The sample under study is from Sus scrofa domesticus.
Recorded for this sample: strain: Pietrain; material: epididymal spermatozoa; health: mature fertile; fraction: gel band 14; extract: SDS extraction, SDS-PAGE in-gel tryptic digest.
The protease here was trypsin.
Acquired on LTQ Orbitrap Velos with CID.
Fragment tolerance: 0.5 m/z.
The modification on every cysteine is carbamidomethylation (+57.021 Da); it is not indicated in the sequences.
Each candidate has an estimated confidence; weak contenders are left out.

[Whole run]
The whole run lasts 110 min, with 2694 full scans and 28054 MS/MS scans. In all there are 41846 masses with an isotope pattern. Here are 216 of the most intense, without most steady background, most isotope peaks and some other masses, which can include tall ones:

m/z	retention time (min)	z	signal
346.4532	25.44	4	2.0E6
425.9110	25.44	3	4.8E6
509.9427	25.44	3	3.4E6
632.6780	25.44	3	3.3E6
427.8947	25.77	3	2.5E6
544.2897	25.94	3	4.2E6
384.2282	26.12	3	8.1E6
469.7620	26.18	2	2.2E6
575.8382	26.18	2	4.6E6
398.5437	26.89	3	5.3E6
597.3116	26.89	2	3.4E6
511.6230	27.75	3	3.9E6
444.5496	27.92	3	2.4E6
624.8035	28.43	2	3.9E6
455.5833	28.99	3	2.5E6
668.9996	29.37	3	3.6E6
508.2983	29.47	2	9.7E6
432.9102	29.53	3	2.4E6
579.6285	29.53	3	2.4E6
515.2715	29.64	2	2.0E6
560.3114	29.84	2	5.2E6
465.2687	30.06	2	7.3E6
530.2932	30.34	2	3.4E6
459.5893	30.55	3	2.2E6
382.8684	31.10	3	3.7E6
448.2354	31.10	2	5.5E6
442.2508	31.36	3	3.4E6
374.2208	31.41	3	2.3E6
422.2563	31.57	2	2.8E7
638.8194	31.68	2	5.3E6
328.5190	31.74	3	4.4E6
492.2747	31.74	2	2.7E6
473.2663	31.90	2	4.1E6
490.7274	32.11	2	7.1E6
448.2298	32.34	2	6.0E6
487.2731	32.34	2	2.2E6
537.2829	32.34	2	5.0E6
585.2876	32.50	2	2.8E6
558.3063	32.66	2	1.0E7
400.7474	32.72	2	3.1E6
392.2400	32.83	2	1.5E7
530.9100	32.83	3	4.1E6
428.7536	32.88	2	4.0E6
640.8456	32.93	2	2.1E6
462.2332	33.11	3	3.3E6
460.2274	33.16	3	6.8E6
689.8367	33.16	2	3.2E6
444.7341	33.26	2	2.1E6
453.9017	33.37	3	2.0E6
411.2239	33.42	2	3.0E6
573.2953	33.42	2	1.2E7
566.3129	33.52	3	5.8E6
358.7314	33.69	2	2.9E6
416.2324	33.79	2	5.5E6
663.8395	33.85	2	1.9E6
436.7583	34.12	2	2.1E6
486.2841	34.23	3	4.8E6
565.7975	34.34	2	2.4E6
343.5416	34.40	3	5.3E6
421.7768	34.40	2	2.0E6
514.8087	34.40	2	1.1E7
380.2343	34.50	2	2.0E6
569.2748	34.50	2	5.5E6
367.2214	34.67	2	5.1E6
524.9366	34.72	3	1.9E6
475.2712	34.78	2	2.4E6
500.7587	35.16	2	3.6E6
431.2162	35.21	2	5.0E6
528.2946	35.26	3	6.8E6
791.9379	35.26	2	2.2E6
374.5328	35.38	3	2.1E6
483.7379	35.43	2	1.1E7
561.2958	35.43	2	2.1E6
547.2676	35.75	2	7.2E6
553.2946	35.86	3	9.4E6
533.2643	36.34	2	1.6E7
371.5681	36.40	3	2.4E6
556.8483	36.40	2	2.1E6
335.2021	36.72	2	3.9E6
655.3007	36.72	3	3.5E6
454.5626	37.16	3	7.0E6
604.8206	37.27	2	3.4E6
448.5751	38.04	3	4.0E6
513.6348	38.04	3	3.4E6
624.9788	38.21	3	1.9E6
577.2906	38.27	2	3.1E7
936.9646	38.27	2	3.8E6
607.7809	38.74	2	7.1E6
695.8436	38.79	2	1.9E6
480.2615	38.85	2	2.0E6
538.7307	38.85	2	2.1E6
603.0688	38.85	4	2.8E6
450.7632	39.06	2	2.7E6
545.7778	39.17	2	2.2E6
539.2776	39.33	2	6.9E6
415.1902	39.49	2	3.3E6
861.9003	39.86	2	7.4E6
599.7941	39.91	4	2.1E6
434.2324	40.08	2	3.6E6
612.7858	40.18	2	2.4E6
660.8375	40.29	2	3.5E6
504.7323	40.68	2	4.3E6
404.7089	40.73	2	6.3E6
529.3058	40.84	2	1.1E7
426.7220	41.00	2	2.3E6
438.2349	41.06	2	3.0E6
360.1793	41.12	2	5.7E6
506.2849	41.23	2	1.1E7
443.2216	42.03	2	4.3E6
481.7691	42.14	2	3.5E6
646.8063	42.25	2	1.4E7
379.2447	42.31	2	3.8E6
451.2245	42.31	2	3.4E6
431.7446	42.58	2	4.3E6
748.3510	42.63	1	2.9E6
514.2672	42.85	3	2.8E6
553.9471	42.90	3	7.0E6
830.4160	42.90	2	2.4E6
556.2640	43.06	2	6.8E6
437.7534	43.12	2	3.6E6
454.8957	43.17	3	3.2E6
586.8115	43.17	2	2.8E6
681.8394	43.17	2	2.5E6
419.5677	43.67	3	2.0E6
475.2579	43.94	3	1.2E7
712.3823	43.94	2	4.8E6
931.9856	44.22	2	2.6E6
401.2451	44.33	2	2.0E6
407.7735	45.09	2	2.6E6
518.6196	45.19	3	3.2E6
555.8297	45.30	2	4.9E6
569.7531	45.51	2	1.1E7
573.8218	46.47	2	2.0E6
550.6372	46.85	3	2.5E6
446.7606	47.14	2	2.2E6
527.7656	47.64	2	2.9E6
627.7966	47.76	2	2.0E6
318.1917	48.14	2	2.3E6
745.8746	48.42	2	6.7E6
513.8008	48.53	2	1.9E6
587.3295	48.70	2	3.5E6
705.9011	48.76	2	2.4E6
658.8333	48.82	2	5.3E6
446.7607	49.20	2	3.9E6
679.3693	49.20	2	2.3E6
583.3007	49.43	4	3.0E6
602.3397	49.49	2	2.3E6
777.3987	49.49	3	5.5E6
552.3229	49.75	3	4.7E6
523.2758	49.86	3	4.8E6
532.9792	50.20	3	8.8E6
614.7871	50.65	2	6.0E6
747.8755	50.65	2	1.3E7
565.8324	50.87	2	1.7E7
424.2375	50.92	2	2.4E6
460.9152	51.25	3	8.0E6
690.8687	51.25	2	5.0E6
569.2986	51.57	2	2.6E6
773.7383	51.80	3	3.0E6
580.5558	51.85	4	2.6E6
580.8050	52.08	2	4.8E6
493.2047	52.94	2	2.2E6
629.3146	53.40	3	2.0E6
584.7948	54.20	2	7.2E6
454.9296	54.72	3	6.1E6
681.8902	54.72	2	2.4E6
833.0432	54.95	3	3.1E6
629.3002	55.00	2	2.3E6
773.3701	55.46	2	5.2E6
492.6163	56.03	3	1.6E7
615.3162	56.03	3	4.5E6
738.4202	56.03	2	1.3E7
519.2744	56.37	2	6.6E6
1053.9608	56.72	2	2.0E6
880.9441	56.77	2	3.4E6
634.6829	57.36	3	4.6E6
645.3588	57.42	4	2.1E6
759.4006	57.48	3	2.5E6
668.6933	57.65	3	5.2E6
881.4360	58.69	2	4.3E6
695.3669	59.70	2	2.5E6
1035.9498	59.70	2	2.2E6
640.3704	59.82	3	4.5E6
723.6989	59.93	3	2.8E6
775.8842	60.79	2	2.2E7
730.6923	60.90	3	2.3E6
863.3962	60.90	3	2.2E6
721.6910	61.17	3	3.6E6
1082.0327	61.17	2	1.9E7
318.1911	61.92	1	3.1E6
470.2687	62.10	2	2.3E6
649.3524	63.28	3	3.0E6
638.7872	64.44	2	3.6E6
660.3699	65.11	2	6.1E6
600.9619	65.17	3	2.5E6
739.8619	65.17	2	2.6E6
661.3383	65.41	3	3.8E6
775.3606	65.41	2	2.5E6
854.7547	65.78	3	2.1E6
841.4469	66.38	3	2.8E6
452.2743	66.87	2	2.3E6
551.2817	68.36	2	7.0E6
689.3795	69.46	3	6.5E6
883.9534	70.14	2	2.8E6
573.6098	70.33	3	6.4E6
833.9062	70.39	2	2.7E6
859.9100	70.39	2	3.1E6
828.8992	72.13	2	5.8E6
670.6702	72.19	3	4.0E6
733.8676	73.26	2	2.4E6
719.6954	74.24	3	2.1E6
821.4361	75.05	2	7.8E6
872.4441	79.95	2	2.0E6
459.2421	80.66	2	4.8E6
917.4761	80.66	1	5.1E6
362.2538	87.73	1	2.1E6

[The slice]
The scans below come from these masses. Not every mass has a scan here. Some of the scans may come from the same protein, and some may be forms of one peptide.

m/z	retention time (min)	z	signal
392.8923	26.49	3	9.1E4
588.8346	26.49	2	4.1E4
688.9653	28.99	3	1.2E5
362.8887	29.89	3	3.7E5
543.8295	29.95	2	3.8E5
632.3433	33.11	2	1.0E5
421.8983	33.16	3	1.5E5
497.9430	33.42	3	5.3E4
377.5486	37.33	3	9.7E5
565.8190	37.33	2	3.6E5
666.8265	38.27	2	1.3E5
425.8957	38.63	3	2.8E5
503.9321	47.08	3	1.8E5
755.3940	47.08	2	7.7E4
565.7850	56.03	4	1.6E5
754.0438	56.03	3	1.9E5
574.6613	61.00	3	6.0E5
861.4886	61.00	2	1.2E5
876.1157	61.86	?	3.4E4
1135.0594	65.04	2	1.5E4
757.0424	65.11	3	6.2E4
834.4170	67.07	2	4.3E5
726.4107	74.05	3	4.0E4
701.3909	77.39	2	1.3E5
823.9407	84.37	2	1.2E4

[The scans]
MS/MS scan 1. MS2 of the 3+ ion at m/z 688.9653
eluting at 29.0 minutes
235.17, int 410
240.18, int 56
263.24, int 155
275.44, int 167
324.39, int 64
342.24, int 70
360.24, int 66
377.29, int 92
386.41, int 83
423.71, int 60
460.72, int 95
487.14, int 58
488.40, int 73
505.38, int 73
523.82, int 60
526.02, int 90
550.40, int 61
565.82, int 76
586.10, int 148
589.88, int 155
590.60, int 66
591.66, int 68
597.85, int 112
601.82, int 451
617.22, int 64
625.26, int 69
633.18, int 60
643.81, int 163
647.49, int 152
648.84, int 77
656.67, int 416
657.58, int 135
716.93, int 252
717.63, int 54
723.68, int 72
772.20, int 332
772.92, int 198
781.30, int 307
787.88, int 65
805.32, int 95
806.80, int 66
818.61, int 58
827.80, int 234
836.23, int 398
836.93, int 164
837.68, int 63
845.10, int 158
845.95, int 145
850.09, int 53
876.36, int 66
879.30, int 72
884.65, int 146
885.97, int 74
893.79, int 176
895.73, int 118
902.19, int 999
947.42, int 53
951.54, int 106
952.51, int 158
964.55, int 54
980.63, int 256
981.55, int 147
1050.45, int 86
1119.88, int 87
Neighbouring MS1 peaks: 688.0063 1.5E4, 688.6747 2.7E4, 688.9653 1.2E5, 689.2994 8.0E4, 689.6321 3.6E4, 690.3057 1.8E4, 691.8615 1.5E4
Sequence: DFNQQM[Oxidation]DSYDNTSVEKK
Certainty: 0.99
Protein: Maestro heat like repeat family member 2B (MROH2B, A0A4X1T1L3)
Peaks accounted for: [(902.19, "y15++"), (601.82, "y15+++"), (235.17, "a2"), (836.23, "y14-H2O++"), (781.30, "y13++"), (716.93, "y12++"), (275.44, "y2"), (845.10, "y14++"), (263.24, "b2"), (586.10, "y10++"), (805.32, "y7"), (460.72, "y8++"), (377.29, "b3"), (386.41, "y3-H2O"), (505.38, "b4"), (590.60, "y5"), (360.24, "b3-NH3"), (633.18, "b5"), (964.55, "b8-H2O")]

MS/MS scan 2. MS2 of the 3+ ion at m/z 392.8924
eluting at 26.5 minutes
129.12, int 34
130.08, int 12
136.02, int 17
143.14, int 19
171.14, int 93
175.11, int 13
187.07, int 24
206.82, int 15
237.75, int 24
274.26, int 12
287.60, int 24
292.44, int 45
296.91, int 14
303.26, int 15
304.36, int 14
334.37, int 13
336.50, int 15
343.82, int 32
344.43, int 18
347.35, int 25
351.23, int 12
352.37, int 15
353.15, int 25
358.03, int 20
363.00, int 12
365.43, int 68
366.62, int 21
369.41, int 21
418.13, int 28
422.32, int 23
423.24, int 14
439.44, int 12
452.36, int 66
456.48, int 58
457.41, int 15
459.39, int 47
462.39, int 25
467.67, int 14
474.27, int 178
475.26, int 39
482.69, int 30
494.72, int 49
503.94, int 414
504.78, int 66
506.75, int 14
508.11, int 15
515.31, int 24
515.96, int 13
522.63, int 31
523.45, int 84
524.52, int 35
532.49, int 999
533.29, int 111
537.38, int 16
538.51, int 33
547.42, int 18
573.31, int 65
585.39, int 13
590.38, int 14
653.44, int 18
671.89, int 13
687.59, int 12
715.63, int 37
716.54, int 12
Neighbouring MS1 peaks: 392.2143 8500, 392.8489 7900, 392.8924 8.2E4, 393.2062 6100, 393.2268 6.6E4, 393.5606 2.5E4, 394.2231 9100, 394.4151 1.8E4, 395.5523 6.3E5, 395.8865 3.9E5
Sequence: LGYKLQPTEK
Certainty: 0.99
Protein: Amine oxidase (IL4I1, A0A8D0TQD1)
Peaks accounted for: [(532.49, "y9++"), (503.94, "y8++"), (474.27, "y4"), (171.14, "b2"), (523.45, "y9-H2O++"), (475.26, "y4 iso1"), (715.63, "y6"), (129.12, "y1-H2O"), (462.39, "b4"), (422.32, "y7++"), (716.54, "y6 iso1")]

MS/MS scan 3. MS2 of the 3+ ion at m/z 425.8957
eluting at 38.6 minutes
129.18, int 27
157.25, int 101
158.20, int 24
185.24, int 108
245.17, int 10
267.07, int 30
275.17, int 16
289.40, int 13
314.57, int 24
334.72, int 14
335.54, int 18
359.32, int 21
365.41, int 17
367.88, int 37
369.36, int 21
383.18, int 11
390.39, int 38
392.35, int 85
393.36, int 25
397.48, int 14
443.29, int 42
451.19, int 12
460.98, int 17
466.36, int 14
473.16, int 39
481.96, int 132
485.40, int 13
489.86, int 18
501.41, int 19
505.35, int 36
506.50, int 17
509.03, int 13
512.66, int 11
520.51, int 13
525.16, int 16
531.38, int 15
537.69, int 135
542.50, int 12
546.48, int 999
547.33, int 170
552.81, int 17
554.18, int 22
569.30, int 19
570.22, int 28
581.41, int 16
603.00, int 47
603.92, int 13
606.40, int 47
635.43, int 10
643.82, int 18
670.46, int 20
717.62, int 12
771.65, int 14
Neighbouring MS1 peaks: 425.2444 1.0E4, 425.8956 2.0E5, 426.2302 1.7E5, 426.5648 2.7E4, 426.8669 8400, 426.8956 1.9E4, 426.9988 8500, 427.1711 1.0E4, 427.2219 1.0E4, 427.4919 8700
Sequence: ALEDLKTLGCR
Certainty: 0.99
Protein: Amine oxidase (IL4I1, A0A8D0TQD1)
Peaks accounted for: [(546.48, "y9++"), (537.69, "y9-H2O++ or y9-NH3++"), (481.96, "y8++"), (185.24, "b2"), (157.25, "a2"), (392.35, "y3"), (603.00, "y10++"), (606.40, "y5"), (367.88, "y6++"), (505.35, "y4"), (393.36, "y3 iso1")]

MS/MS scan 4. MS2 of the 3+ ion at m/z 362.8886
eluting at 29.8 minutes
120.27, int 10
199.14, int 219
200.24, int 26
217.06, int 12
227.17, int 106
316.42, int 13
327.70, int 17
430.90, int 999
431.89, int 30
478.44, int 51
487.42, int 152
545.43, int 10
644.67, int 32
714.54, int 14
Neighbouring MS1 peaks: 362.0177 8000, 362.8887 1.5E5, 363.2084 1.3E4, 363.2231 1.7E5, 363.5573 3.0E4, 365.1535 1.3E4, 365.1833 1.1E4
Sequence: LISEVIREK
Certainty: 0.99
Protein: Glycerol-3-phosphate dehydrogenase [NAD(+)] (A0A8D0YWL6)
Peaks accounted for: [(430.90, "y7++"), (199.14, "a2"), (487.42, "y8++"), (227.17, "b2"), (478.44, "y8-H2O++"), (644.67, "y5"), (545.43, "y4")]

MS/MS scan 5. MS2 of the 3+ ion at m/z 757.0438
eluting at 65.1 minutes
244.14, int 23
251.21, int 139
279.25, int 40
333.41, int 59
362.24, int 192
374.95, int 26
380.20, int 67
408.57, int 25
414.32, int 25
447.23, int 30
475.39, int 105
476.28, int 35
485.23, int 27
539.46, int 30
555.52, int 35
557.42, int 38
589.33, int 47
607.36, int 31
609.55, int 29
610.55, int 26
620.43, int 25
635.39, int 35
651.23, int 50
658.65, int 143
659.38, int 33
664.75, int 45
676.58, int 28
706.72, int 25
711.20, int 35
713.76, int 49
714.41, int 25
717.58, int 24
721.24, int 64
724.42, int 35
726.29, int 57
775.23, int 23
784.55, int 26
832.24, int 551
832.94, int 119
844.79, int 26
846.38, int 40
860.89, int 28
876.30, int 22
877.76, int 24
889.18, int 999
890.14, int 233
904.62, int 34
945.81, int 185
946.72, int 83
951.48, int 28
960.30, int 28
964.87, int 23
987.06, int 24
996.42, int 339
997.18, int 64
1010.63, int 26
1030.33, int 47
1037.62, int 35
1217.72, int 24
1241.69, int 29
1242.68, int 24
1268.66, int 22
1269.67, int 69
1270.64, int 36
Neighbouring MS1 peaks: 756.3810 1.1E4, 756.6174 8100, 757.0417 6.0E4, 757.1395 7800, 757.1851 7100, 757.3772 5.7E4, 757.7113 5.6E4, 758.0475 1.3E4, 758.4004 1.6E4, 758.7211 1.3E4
Sequence: DYTINPNAYLLDQKTGEWK
Certainty: 0.99
Protein: Calicin (CCIN, F1ST87)
Peaks accounted for: [(889.18, "y15++"), (832.24, "y14++"), (996.42, "y17++"), (362.24, "b3-H2O"), (945.81, "y16++"), (658.65, "y17-H2O+++"), (251.21, "a2"), (475.39, "b4-H2O"), (380.20, "b3"), (333.41, "y2"), (589.33, "b5-H2O"), (279.25, "b2"), (476.28, "b4-H2O iso1"), (904.62, "b16++"), (607.36, "b5"), (609.55, "y10++"), (620.43, "y5"), (1217.72, "y10")]

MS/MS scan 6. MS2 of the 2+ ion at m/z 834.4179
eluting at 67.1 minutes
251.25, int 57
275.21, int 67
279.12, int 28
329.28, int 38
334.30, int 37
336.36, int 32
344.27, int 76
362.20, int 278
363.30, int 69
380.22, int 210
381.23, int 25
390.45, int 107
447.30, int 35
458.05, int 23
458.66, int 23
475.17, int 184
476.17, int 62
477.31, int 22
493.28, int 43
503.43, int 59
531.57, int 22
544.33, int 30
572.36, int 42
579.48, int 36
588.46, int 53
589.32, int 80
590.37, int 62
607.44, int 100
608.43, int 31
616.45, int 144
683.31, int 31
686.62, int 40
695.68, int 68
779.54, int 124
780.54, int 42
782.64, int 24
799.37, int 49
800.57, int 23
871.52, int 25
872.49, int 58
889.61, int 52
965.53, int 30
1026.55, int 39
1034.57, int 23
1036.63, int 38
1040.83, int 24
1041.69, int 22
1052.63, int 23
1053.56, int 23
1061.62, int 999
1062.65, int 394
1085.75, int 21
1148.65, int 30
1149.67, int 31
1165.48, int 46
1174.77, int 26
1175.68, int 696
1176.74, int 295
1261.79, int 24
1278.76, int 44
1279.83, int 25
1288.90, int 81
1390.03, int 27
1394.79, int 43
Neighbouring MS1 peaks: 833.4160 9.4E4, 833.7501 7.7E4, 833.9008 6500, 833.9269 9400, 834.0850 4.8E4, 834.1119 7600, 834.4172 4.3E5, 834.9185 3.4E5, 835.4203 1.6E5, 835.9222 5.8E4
Against scan 5, the neutral mass is about 601.29 Da lighter. Recurring here: scan 5's b2, b3 and b5. Moved by the same mass, divided by the ion's charge: scan 5's y10 to 616.45 (y5 here), y14++ to 531.57 (y9++ here), y15++ to 588.46 (y10++ here).
Sequence: DYTINPNAYLLDQK
Certainty: 0.99
Protein: Calicin (CCIN, F1ST87)
Peaks accounted for: [(1061.62, "y9"), (1175.68, "y10"), (1062.65, "y9 iso1"), (1176.74, "y10 iso1"), (362.20, "b3-H2O"), (380.22, "b3"), (475.17, "b4-H2O"), (616.45, "y5"), (779.54, "y6"), (390.45, "y3"), (607.44, "b5"), (1288.90, "y11"), (589.32, "b5-H2O"), (363.30, "b3-H2O iso1"), (275.21, "y2"), (476.17, "b4-H2O iso1"), (503.43, "y4"), (872.49, "b8-NH3"), (251.25, "a2"), (588.46, "y10++"), (889.61, "b8"), (1278.76, "b11"), (493.28, "b4"), (780.54, "y6 iso1"), (608.43, "b5 iso1"), (1148.65, "b10-NH3"), (279.12, "b2"), (1390.03, "y12"), (381.23, "b3 iso1"), (871.52, "b8-H2O"), (1279.83, "b11 iso1"), (1261.79, "b11-NH3"), (1034.57, "b9-H2O"), (1052.63, "b9"), (531.57, "y9++")]

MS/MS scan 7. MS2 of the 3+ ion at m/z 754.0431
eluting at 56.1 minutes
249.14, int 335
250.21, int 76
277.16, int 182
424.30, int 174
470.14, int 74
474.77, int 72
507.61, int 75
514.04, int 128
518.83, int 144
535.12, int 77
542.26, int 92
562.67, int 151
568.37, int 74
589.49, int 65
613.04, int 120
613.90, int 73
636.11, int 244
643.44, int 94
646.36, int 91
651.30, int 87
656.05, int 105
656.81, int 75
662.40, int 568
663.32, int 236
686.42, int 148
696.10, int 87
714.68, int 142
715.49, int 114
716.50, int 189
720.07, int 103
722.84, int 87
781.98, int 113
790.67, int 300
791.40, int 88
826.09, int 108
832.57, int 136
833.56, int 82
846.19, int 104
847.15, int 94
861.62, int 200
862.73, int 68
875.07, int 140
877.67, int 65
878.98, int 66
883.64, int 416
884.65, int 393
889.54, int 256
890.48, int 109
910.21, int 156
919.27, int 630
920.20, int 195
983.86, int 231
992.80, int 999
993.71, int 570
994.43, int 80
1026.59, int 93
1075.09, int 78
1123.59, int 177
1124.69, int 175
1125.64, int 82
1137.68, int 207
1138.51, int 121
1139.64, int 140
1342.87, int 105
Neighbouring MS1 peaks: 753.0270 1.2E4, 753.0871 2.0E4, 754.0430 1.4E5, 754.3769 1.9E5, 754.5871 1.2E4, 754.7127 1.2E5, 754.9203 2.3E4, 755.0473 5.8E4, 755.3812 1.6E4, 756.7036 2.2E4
Sequence: IYFAGEHTAFPHGWVETAVK
Certainty: 0.99
Protein: Amine oxidase (IL4I1, A0A8D0TQD1)
Peaks accounted for: [(992.80, "y18++"), (919.27, "y17++"), (662.40, "y18+++ or y12-H2O++"), (883.64, "y16++"), (249.14, "a2"), (790.67, "y14++"), (889.54, "y8"), (636.11, "y11++"), (1137.68, "b10"), (716.50, "y19+++"), (277.16, "b2"), (1123.59, "y10"), (424.30, "b3"), (562.67, "y10++"), (686.42, "b12++"), (832.57, "y7"), (514.04, "y9++"), (1138.51, "b10 iso1"), (613.04, "y17+++"), (890.48, "y8 iso1"), (1026.59, "y9"), (646.36, "y6"), (833.56, "y7 iso1"), (589.49, "y16+++")]

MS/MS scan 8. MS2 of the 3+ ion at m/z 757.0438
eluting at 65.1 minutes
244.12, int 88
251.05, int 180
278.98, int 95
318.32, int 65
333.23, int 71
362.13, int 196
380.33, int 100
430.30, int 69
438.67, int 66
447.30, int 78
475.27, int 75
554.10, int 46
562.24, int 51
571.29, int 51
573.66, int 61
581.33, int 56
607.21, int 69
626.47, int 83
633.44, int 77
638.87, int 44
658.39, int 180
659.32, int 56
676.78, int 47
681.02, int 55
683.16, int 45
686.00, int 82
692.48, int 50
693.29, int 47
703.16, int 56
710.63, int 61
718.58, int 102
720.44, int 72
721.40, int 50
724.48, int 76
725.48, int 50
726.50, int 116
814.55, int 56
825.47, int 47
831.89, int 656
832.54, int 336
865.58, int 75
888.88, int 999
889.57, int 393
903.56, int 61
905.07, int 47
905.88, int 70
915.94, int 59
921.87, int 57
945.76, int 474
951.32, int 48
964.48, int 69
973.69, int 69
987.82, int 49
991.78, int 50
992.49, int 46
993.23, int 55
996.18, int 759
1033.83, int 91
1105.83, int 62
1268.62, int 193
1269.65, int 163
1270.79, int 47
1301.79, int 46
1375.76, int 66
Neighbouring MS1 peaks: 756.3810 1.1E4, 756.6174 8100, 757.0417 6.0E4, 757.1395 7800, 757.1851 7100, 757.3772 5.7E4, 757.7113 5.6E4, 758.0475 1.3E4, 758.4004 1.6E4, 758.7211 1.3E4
The same precursor as scan 5 and at about the same time. The peaks in common include that scan's b2, b3, y2, y14++, y15++, y16++ and y17++.
Sequence: DYTINPNAYLLDQKTGEWK
Certainty: 0.99
Protein: Calicin (CCIN, F1ST87)
Peaks accounted for: [(888.88, "y15++"), (996.18, "y17++"), (831.89, "y14++"), (945.76, "y16++"), (889.57, "b8"), (362.13, "b3-H2O"), (251.05, "a2"), (726.50, "y12++"), (380.33, "b3"), (278.98, "b2"), (475.27, "b4-H2O"), (333.23, "y2"), (973.69, "y8-H2O"), (1375.76, "b12-H2O"), (991.78, "y8"), (825.47, "b14++")]

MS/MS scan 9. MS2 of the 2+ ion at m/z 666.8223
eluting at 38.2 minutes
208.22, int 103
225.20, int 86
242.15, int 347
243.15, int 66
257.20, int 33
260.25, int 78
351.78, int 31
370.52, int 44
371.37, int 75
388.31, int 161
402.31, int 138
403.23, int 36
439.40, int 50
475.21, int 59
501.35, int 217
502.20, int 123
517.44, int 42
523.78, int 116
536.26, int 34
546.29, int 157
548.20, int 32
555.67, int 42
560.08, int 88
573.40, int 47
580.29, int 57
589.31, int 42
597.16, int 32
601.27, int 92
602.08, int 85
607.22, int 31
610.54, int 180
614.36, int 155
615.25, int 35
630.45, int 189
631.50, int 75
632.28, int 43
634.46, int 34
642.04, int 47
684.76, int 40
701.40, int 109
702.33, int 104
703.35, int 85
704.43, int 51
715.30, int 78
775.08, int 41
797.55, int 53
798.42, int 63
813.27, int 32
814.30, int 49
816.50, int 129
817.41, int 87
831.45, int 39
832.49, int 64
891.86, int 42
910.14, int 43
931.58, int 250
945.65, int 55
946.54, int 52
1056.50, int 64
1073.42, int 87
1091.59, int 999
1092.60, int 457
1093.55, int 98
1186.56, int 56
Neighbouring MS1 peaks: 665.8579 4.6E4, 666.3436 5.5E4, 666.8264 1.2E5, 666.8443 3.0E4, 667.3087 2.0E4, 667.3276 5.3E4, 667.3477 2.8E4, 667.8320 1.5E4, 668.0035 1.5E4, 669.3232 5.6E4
Sequence: LQCDDAEIQIK
Certainty: 0.90
Protein: Maestro heat like repeat family member 2B (MROH2B, A0A4X1T1L3)
Peaks accounted for: [(1091.59, "y9"), (1092.60, "y9 iso1"), (242.15, "b2"), (931.58, "y8"), (501.35, "y4"), (630.45, "y5"), (610.54, "y10++"), (388.31, "y3"), (546.29, "y9++"), (614.36, "b5-H2O"), (402.31, "b3"), (816.50, "y7"), (701.40, "y6"), (817.41, "y7 iso1"), (1073.42, "b9"), (225.20, "b2-NH3"), (703.35, "b6"), (260.25, "y2"), (371.37, "y3-NH3"), (631.50, "y5 iso1"), (832.49, "b7"), (1056.50, "b9-NH3"), (798.42, "y7-H2O"), (1186.56, "b10"), (704.43, "b6 iso1"), (814.30, "b7-H2O"), (632.28, "b5"), (403.23, "b3 iso1")]

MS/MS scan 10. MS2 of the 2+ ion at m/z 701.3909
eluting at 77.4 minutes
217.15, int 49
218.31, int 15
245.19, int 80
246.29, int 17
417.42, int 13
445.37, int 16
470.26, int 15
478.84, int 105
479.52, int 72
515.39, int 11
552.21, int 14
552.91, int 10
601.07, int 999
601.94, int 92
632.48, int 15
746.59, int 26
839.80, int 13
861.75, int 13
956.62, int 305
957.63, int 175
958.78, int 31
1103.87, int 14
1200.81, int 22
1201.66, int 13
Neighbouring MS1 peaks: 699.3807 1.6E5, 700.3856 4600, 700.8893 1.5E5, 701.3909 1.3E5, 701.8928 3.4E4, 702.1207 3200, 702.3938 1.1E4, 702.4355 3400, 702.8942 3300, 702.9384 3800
Sequence: FLRHM[Oxidation]VRAQAR picked at isotope +1
Certainty: 0.50
Protein: Dynein heavy chain domain-containing protein 1 (A0A8D0V6T0), if the peptide is right
Peaks accounted for: [(956.62, "b7"), (957.63, "b7 iso1"), (478.84, "b7++"), (246.29, "y2"), (445.37, "y4")]

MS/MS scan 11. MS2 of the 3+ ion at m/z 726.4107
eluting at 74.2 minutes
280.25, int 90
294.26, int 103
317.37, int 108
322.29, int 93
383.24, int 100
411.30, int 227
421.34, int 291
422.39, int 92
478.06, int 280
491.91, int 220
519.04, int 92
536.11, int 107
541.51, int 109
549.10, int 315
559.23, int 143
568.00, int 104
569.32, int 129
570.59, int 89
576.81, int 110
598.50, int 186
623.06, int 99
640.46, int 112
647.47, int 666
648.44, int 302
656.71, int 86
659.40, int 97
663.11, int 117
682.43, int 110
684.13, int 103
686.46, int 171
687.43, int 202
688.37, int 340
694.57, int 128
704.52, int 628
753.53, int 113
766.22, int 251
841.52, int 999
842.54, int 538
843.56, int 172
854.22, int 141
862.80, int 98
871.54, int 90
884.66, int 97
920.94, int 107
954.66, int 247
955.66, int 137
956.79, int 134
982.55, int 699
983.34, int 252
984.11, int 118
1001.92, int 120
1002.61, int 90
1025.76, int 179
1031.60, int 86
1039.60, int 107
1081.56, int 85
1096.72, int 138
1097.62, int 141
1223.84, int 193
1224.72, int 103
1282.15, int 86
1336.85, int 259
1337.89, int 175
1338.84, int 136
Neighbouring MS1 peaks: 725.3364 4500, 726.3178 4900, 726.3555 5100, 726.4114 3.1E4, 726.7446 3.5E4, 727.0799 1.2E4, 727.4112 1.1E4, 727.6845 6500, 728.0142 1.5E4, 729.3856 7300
Sequence: DALRLALNDVAALHGPIVYR
Certainty: 0.99
Protein: Amine oxidase (IL4I1, A0A8D0TQD1)
Peaks accounted for: [(841.52, "y7"), (982.55, "b9"), (647.47, "y5"), (704.52, "y6"), (842.54, "y7 iso1"), (688.37, "y19+++"), (549.10, "y10++"), (648.44, "y5 iso1"), (421.34, "y7++"), (478.06, "y8++"), (1336.85, "b13"), (766.22, "b15++"), (954.66, "y8"), (491.91, "b9++"), (687.43, "y6-NH3"), (1223.84, "b12"), (598.50, "y11++"), (1025.76, "y9"), (1337.89, "b13 iso1"), (686.46, "y6-H2O"), (1096.72, "y10"), (955.66, "y8 iso1"), (753.53, "b7"), (640.46, "b6"), (541.51, "b10++"), (920.94, "b18++"), (568.00, "b11-H2O++"), (1224.72, "b12 iso1"), (1031.60, "y19++")]

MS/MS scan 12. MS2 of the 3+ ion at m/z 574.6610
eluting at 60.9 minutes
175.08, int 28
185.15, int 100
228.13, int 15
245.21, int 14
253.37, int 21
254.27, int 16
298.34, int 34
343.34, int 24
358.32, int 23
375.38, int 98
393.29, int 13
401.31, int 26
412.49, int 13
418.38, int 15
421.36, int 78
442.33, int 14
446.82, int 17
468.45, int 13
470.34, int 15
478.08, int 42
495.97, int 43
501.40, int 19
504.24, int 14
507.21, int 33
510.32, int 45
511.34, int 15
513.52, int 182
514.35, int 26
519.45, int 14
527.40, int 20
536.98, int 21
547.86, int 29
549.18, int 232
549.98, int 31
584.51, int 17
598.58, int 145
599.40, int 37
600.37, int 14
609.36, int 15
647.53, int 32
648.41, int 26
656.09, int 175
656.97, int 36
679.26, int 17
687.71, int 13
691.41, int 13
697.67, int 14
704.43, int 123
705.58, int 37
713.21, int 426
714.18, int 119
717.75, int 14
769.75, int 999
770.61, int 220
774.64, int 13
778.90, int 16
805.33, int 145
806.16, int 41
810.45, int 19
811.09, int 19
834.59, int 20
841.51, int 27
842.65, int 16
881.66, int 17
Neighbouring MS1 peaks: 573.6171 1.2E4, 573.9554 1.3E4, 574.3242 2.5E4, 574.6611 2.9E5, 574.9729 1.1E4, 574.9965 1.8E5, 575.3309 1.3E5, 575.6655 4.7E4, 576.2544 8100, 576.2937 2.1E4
Relative to scan 11, the neutral mass is about 455.25 Da lighter. Shared peaks include that scan's y6, y7, y7++, y8++, y10++ and y11++. Shifted by that mass: that scan's b6 to 185.15 (b2 here), b7 to 298.34 (b3 here), b9 to 527.40 (b5 here).
Sequence: LALNDVAALHGPIVYR
Certainty: 0.99
Protein: Amine oxidase (IL4I1, A0A8D0TQD1)
Peaks accounted for: [(769.75, "y14++"), (713.21, "y13++"), (549.18, "y10++"), (513.52, "y9++ or y14+++"), (656.09, "y12++"), (598.58, "y11++"), (805.33, "y15++"), (704.43, "y6"), (185.15, "b2"), (421.36, "y7++"), (478.08, "y8++"), (705.58, "y6 iso1"), (298.34, "b3"), (175.08, "y1"), (841.51, "y7"), (527.40, "b5"), (842.65, "y7 iso1")]

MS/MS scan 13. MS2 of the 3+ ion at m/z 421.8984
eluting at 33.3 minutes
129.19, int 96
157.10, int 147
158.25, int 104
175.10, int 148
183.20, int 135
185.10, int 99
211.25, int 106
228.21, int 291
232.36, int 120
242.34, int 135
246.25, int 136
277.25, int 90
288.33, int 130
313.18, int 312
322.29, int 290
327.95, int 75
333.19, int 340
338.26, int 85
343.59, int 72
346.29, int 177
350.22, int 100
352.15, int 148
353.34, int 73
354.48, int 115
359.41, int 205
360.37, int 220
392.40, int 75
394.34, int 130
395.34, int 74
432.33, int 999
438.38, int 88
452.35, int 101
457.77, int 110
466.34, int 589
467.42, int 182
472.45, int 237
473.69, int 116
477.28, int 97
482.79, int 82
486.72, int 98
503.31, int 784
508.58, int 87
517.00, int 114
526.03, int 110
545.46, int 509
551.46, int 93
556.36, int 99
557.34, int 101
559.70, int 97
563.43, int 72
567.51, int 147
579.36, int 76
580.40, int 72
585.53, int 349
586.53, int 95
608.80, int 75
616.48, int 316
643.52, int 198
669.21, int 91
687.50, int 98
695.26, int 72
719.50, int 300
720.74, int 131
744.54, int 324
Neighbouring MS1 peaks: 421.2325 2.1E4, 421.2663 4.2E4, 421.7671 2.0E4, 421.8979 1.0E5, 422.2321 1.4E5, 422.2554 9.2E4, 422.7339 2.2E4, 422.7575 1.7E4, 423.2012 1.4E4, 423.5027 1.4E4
Sequence: GDRNLYIVTGR
Certainty: 0.99
Protein: Calicin (CCIN, F1ST87)
Peaks accounted for: [(432.33, "y4"), (466.34, "b8++"), (545.46, "y5 or b10++"), (333.19, "y3"), (719.50, "b6"), (360.37, "b6++"), (175.10, "y1"), (232.36, "y2"), (517.00, "b9++"), (556.36, "b5")]

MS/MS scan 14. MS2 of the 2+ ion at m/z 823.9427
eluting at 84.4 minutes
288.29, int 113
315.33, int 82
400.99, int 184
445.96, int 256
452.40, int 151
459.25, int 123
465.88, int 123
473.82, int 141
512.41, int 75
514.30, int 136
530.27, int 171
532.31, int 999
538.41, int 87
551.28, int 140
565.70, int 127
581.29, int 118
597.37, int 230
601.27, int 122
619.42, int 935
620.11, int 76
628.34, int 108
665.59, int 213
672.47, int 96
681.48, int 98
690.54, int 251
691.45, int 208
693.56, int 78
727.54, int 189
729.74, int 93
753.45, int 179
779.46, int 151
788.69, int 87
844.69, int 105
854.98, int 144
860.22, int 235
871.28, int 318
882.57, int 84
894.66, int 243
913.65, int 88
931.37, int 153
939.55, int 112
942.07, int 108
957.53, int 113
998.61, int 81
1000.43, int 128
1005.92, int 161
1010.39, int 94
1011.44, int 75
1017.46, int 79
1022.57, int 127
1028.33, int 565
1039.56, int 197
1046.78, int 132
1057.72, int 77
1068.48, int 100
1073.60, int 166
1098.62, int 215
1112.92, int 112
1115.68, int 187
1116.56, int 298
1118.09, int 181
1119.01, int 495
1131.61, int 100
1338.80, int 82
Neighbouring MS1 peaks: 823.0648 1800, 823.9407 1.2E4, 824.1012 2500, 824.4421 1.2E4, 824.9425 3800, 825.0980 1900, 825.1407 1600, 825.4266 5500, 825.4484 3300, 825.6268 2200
Sequence: SLVTEAQDLASPFLR
Certainty: 0.99
Protein: Putative malate dehydrogenase 1B (A0A8D1BNM6)
Peaks accounted for: [(532.31, "y4"), (619.42, "y5"), (1028.33, "b10"), (690.54, "y6"), (1098.62, "b11-NH3"), (1115.68, "b11"), (530.27, "b5"), (514.30, "y4-H2O"), (1046.78, "y9"), (601.27, "b6"), (957.53, "b9"), (288.29, "y2"), (939.55, "b9-H2O"), (672.47, "y6-H2O"), (1010.39, "b10-H2O"), (512.41, "b5-H2O")]

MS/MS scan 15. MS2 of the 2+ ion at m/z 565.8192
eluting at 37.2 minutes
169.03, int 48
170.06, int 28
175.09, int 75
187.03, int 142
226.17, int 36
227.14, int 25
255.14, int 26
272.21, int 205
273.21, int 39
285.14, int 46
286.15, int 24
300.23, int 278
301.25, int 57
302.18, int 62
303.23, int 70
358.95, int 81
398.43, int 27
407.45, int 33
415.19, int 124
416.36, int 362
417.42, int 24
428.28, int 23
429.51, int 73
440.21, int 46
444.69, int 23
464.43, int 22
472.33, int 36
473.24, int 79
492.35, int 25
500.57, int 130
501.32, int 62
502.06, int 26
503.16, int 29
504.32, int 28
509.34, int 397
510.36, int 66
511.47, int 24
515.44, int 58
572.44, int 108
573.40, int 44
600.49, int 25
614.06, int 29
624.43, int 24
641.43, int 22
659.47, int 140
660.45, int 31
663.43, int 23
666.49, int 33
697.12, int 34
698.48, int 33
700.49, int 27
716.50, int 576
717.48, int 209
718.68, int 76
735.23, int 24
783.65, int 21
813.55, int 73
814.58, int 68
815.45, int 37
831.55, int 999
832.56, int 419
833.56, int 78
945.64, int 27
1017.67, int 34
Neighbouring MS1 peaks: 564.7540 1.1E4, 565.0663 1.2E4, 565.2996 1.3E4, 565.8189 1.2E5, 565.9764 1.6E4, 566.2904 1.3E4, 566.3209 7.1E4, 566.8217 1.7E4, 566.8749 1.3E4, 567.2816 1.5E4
Sequence: LWDGSGVIKR
Certainty: 0.99
Protein: Amine oxidase (IL4I1, A0A8D0TQD1)
Peaks accounted for: [(831.55, "y8"), (716.50, "y7"), (832.56, "y8 iso1"), (509.34, "y9++"), (416.36, "y3"), (300.23, "b2"), (717.48, "y7 iso1"), (272.21, "a2"), (659.47, "y6"), (500.57, "y9-H2O++"), (415.19, "b3"), (572.44, "y5"), (358.95, "y7++"), (175.09, "y1"), (813.55, "y8-H2O"), (303.23, "y2"), (515.44, "y4"), (573.40, "y5 iso1"), (472.33, "b4"), (1017.67, "y9"), (698.48, "y7-H2O"), (660.45, "y6 iso1"), (398.43, "y3-H2O"), (417.42, "y3 iso1"), (641.43, "y6-H2O")]

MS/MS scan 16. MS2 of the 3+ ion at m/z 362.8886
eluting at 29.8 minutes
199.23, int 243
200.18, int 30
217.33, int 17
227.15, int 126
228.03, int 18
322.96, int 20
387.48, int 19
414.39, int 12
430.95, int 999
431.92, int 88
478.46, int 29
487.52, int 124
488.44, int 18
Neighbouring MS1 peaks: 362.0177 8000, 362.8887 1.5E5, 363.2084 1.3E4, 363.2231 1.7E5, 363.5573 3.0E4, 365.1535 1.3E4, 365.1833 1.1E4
Same precursor as scan 4 and at about the same time. Recurring here: scan 4's b2, y7++ and y8++.
Sequence: LISEVIREK
Certainty: 0.99
Protein: Glycerol-3-phosphate dehydrogenase [NAD(+)] (A0A8D0YWL6)
Peaks accounted for: [(430.95, "y7++"), (199.23, "a2"), (227.15, "b2"), (487.52, "y8++"), (478.46, "y8-H2O++"), (322.96, "y5++")]

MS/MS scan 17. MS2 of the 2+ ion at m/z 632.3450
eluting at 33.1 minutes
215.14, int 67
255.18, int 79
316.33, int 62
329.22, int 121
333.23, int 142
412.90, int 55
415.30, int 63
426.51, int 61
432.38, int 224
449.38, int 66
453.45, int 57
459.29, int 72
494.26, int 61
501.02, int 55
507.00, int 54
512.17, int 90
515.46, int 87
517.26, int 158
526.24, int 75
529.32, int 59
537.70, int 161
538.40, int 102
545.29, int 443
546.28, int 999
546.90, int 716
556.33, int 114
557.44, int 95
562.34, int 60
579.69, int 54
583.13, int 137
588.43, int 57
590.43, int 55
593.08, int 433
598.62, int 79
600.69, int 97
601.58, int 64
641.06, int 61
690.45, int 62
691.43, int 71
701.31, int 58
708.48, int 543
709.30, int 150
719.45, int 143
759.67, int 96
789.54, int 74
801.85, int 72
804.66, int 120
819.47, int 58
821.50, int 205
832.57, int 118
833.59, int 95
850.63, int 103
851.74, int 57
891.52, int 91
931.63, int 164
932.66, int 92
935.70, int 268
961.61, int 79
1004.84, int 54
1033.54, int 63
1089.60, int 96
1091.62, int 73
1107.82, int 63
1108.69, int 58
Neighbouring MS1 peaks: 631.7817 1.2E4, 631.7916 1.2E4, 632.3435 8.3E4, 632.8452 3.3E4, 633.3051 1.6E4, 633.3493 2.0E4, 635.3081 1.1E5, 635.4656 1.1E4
Same neutral mass as scan 13, in a different charge state and at about the same time. Shared peaks include that scan's b5, b6, y3 and y4.
Sequence: GDRNLYIVTGR
Certainty: 0.99
Protein: Calicin (CCIN, F1ST87)
Peaks accounted for: [(546.28, "y9++"), (708.48, "y6"), (545.29, "y5"), (935.70, "y8"), (432.38, "y4"), (821.50, "y7"), (931.63, "b8"), (709.30, "y6 iso1"), (719.45, "b6"), (333.23, "y3"), (329.22, "b3"), (832.57, "b7"), (556.33, "b5"), (538.40, "b5-H2O"), (1089.60, "b10"), (932.66, "b8 iso1"), (1091.62, "y9"), (215.14, "y2-NH3"), (690.45, "y6-H2O"), (701.31, "b6-H2O")]

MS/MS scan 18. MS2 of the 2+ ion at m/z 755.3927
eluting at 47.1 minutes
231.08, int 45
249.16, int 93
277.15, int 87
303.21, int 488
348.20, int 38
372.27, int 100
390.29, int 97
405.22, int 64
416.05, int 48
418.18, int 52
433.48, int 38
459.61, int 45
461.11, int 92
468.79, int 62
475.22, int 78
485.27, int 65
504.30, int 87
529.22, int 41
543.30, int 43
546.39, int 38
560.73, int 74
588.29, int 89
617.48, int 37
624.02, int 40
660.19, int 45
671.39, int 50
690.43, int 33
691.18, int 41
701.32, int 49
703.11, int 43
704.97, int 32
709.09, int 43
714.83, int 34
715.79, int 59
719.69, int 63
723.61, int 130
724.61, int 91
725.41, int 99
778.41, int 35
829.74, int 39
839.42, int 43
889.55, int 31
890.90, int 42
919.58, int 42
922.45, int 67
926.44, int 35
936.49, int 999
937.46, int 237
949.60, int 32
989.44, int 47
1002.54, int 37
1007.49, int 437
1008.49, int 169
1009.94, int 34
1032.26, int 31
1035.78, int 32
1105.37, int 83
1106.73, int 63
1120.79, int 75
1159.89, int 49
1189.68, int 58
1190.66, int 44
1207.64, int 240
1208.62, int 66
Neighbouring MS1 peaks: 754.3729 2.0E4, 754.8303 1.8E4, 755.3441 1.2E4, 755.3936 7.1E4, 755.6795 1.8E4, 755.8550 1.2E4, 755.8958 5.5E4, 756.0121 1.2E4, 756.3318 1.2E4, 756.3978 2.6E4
Sequence: EFLIAPNHLGDQR
Certainty: 0.99
Protein: Maestro heat like repeat family member 2B (MROH2B, A0A4X1T1L3)
Peaks accounted for: [(936.49, "y8"), (303.21, "y2"), (1007.49, "y9"), (1207.64, "b11"), (937.46, "y8 iso1"), (1008.49, "y9 iso1"), (372.27, "b3-H2O"), (725.41, "y6"), (390.29, "b3"), (249.16, "a2"), (588.29, "y5"), (277.15, "b2"), (504.30, "y9++"), (475.22, "y4"), (922.45, "b8"), (1208.62, "b11 iso1"), (485.27, "b4-H2O"), (468.79, "y8++"), (1189.68, "b11-H2O"), (418.18, "y3"), (671.39, "b6"), (989.44, "y9-H2O"), (839.42, "y7"), (546.39, "a5"), (617.48, "y11++")]

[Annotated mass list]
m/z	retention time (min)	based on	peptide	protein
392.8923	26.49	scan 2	LGYKLQPTEK	IL4I1
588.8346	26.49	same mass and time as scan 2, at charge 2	LGYKLQPTEK	IL4I1
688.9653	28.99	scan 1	DFNQQM[Oxidation]DSYDNTSVEKK	MROH2B
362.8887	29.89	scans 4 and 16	LISEVIREK	Glycerol-3-phosphate dehydrogenase [NAD(+)] (A0A8D0YWL6)
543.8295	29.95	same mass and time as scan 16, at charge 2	LISEVIREK	Glycerol-3-phosphate dehydrogenase [NAD(+)] (A0A8D0YWL6)
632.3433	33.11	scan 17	GDRNLYIVTGR	CCIN
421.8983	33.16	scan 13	GDRNLYIVTGR	CCIN
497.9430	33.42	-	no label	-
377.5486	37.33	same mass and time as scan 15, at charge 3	LWDGSGVIKR	IL4I1
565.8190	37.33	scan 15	LWDGSGVIKR	IL4I1
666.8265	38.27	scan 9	LQCDDAEIQIK	MROH2B
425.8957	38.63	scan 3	ALEDLKTLGCR	IL4I1
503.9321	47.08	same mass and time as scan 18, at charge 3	EFLIAPNHLGDQR	MROH2B
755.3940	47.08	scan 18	EFLIAPNHLGDQR	MROH2B
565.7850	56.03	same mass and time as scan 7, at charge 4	IYFAGEHTAFPHGWVETAVK	IL4I1
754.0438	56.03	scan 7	IYFAGEHTAFPHGWVETAVK	IL4I1
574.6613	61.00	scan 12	LALNDVAALHGPIVYR	IL4I1
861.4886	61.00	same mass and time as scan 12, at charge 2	LALNDVAALHGPIVYR	IL4I1
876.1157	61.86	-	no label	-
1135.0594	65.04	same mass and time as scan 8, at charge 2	DYTINPNAYLLDQKTGEWK	CCIN
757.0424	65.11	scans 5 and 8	DYTINPNAYLLDQKTGEWK	CCIN
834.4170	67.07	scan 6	DYTINPNAYLLDQK	CCIN
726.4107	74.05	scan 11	DALRLALNDVAALHGPIVYR	IL4I1
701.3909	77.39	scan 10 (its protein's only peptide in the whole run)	FLRHM[Oxidation]VRAQAR picked at isotope +1 (only a guess)	Dynein heavy chain domain-containing protein 1 (A0A8D0V6T0), if the peptide is right (rests on one peptide)
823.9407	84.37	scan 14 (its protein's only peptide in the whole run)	SLVTEAQDLASPFLR	Putative malate dehydrogenase 1B (A0A8D1BNM6) (rests on one peptide)

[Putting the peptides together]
- Scans 1, 9 and 18: 3 peptides of Maestro heat like repeat family member 2B (MROH2B, A0A4X1T1L3). These scans cover residues 597-613, 638-650 and 977-987 of its 1586 residues.
- Scans 2, 3, 7, 11, 12 and 15: 6 peptides of Amine oxidase (IL4I1, A0A8D0TQD1). These scans cover residues 175-184, 199-209, 423-452 and 490-509 of its 578 residues.
- Scans 5, 6, 8, 13 and 17: 3 peptides of Calicin (CCIN, F1ST87). These scans cover residues 422-432 and 543-561 of its 588 residues.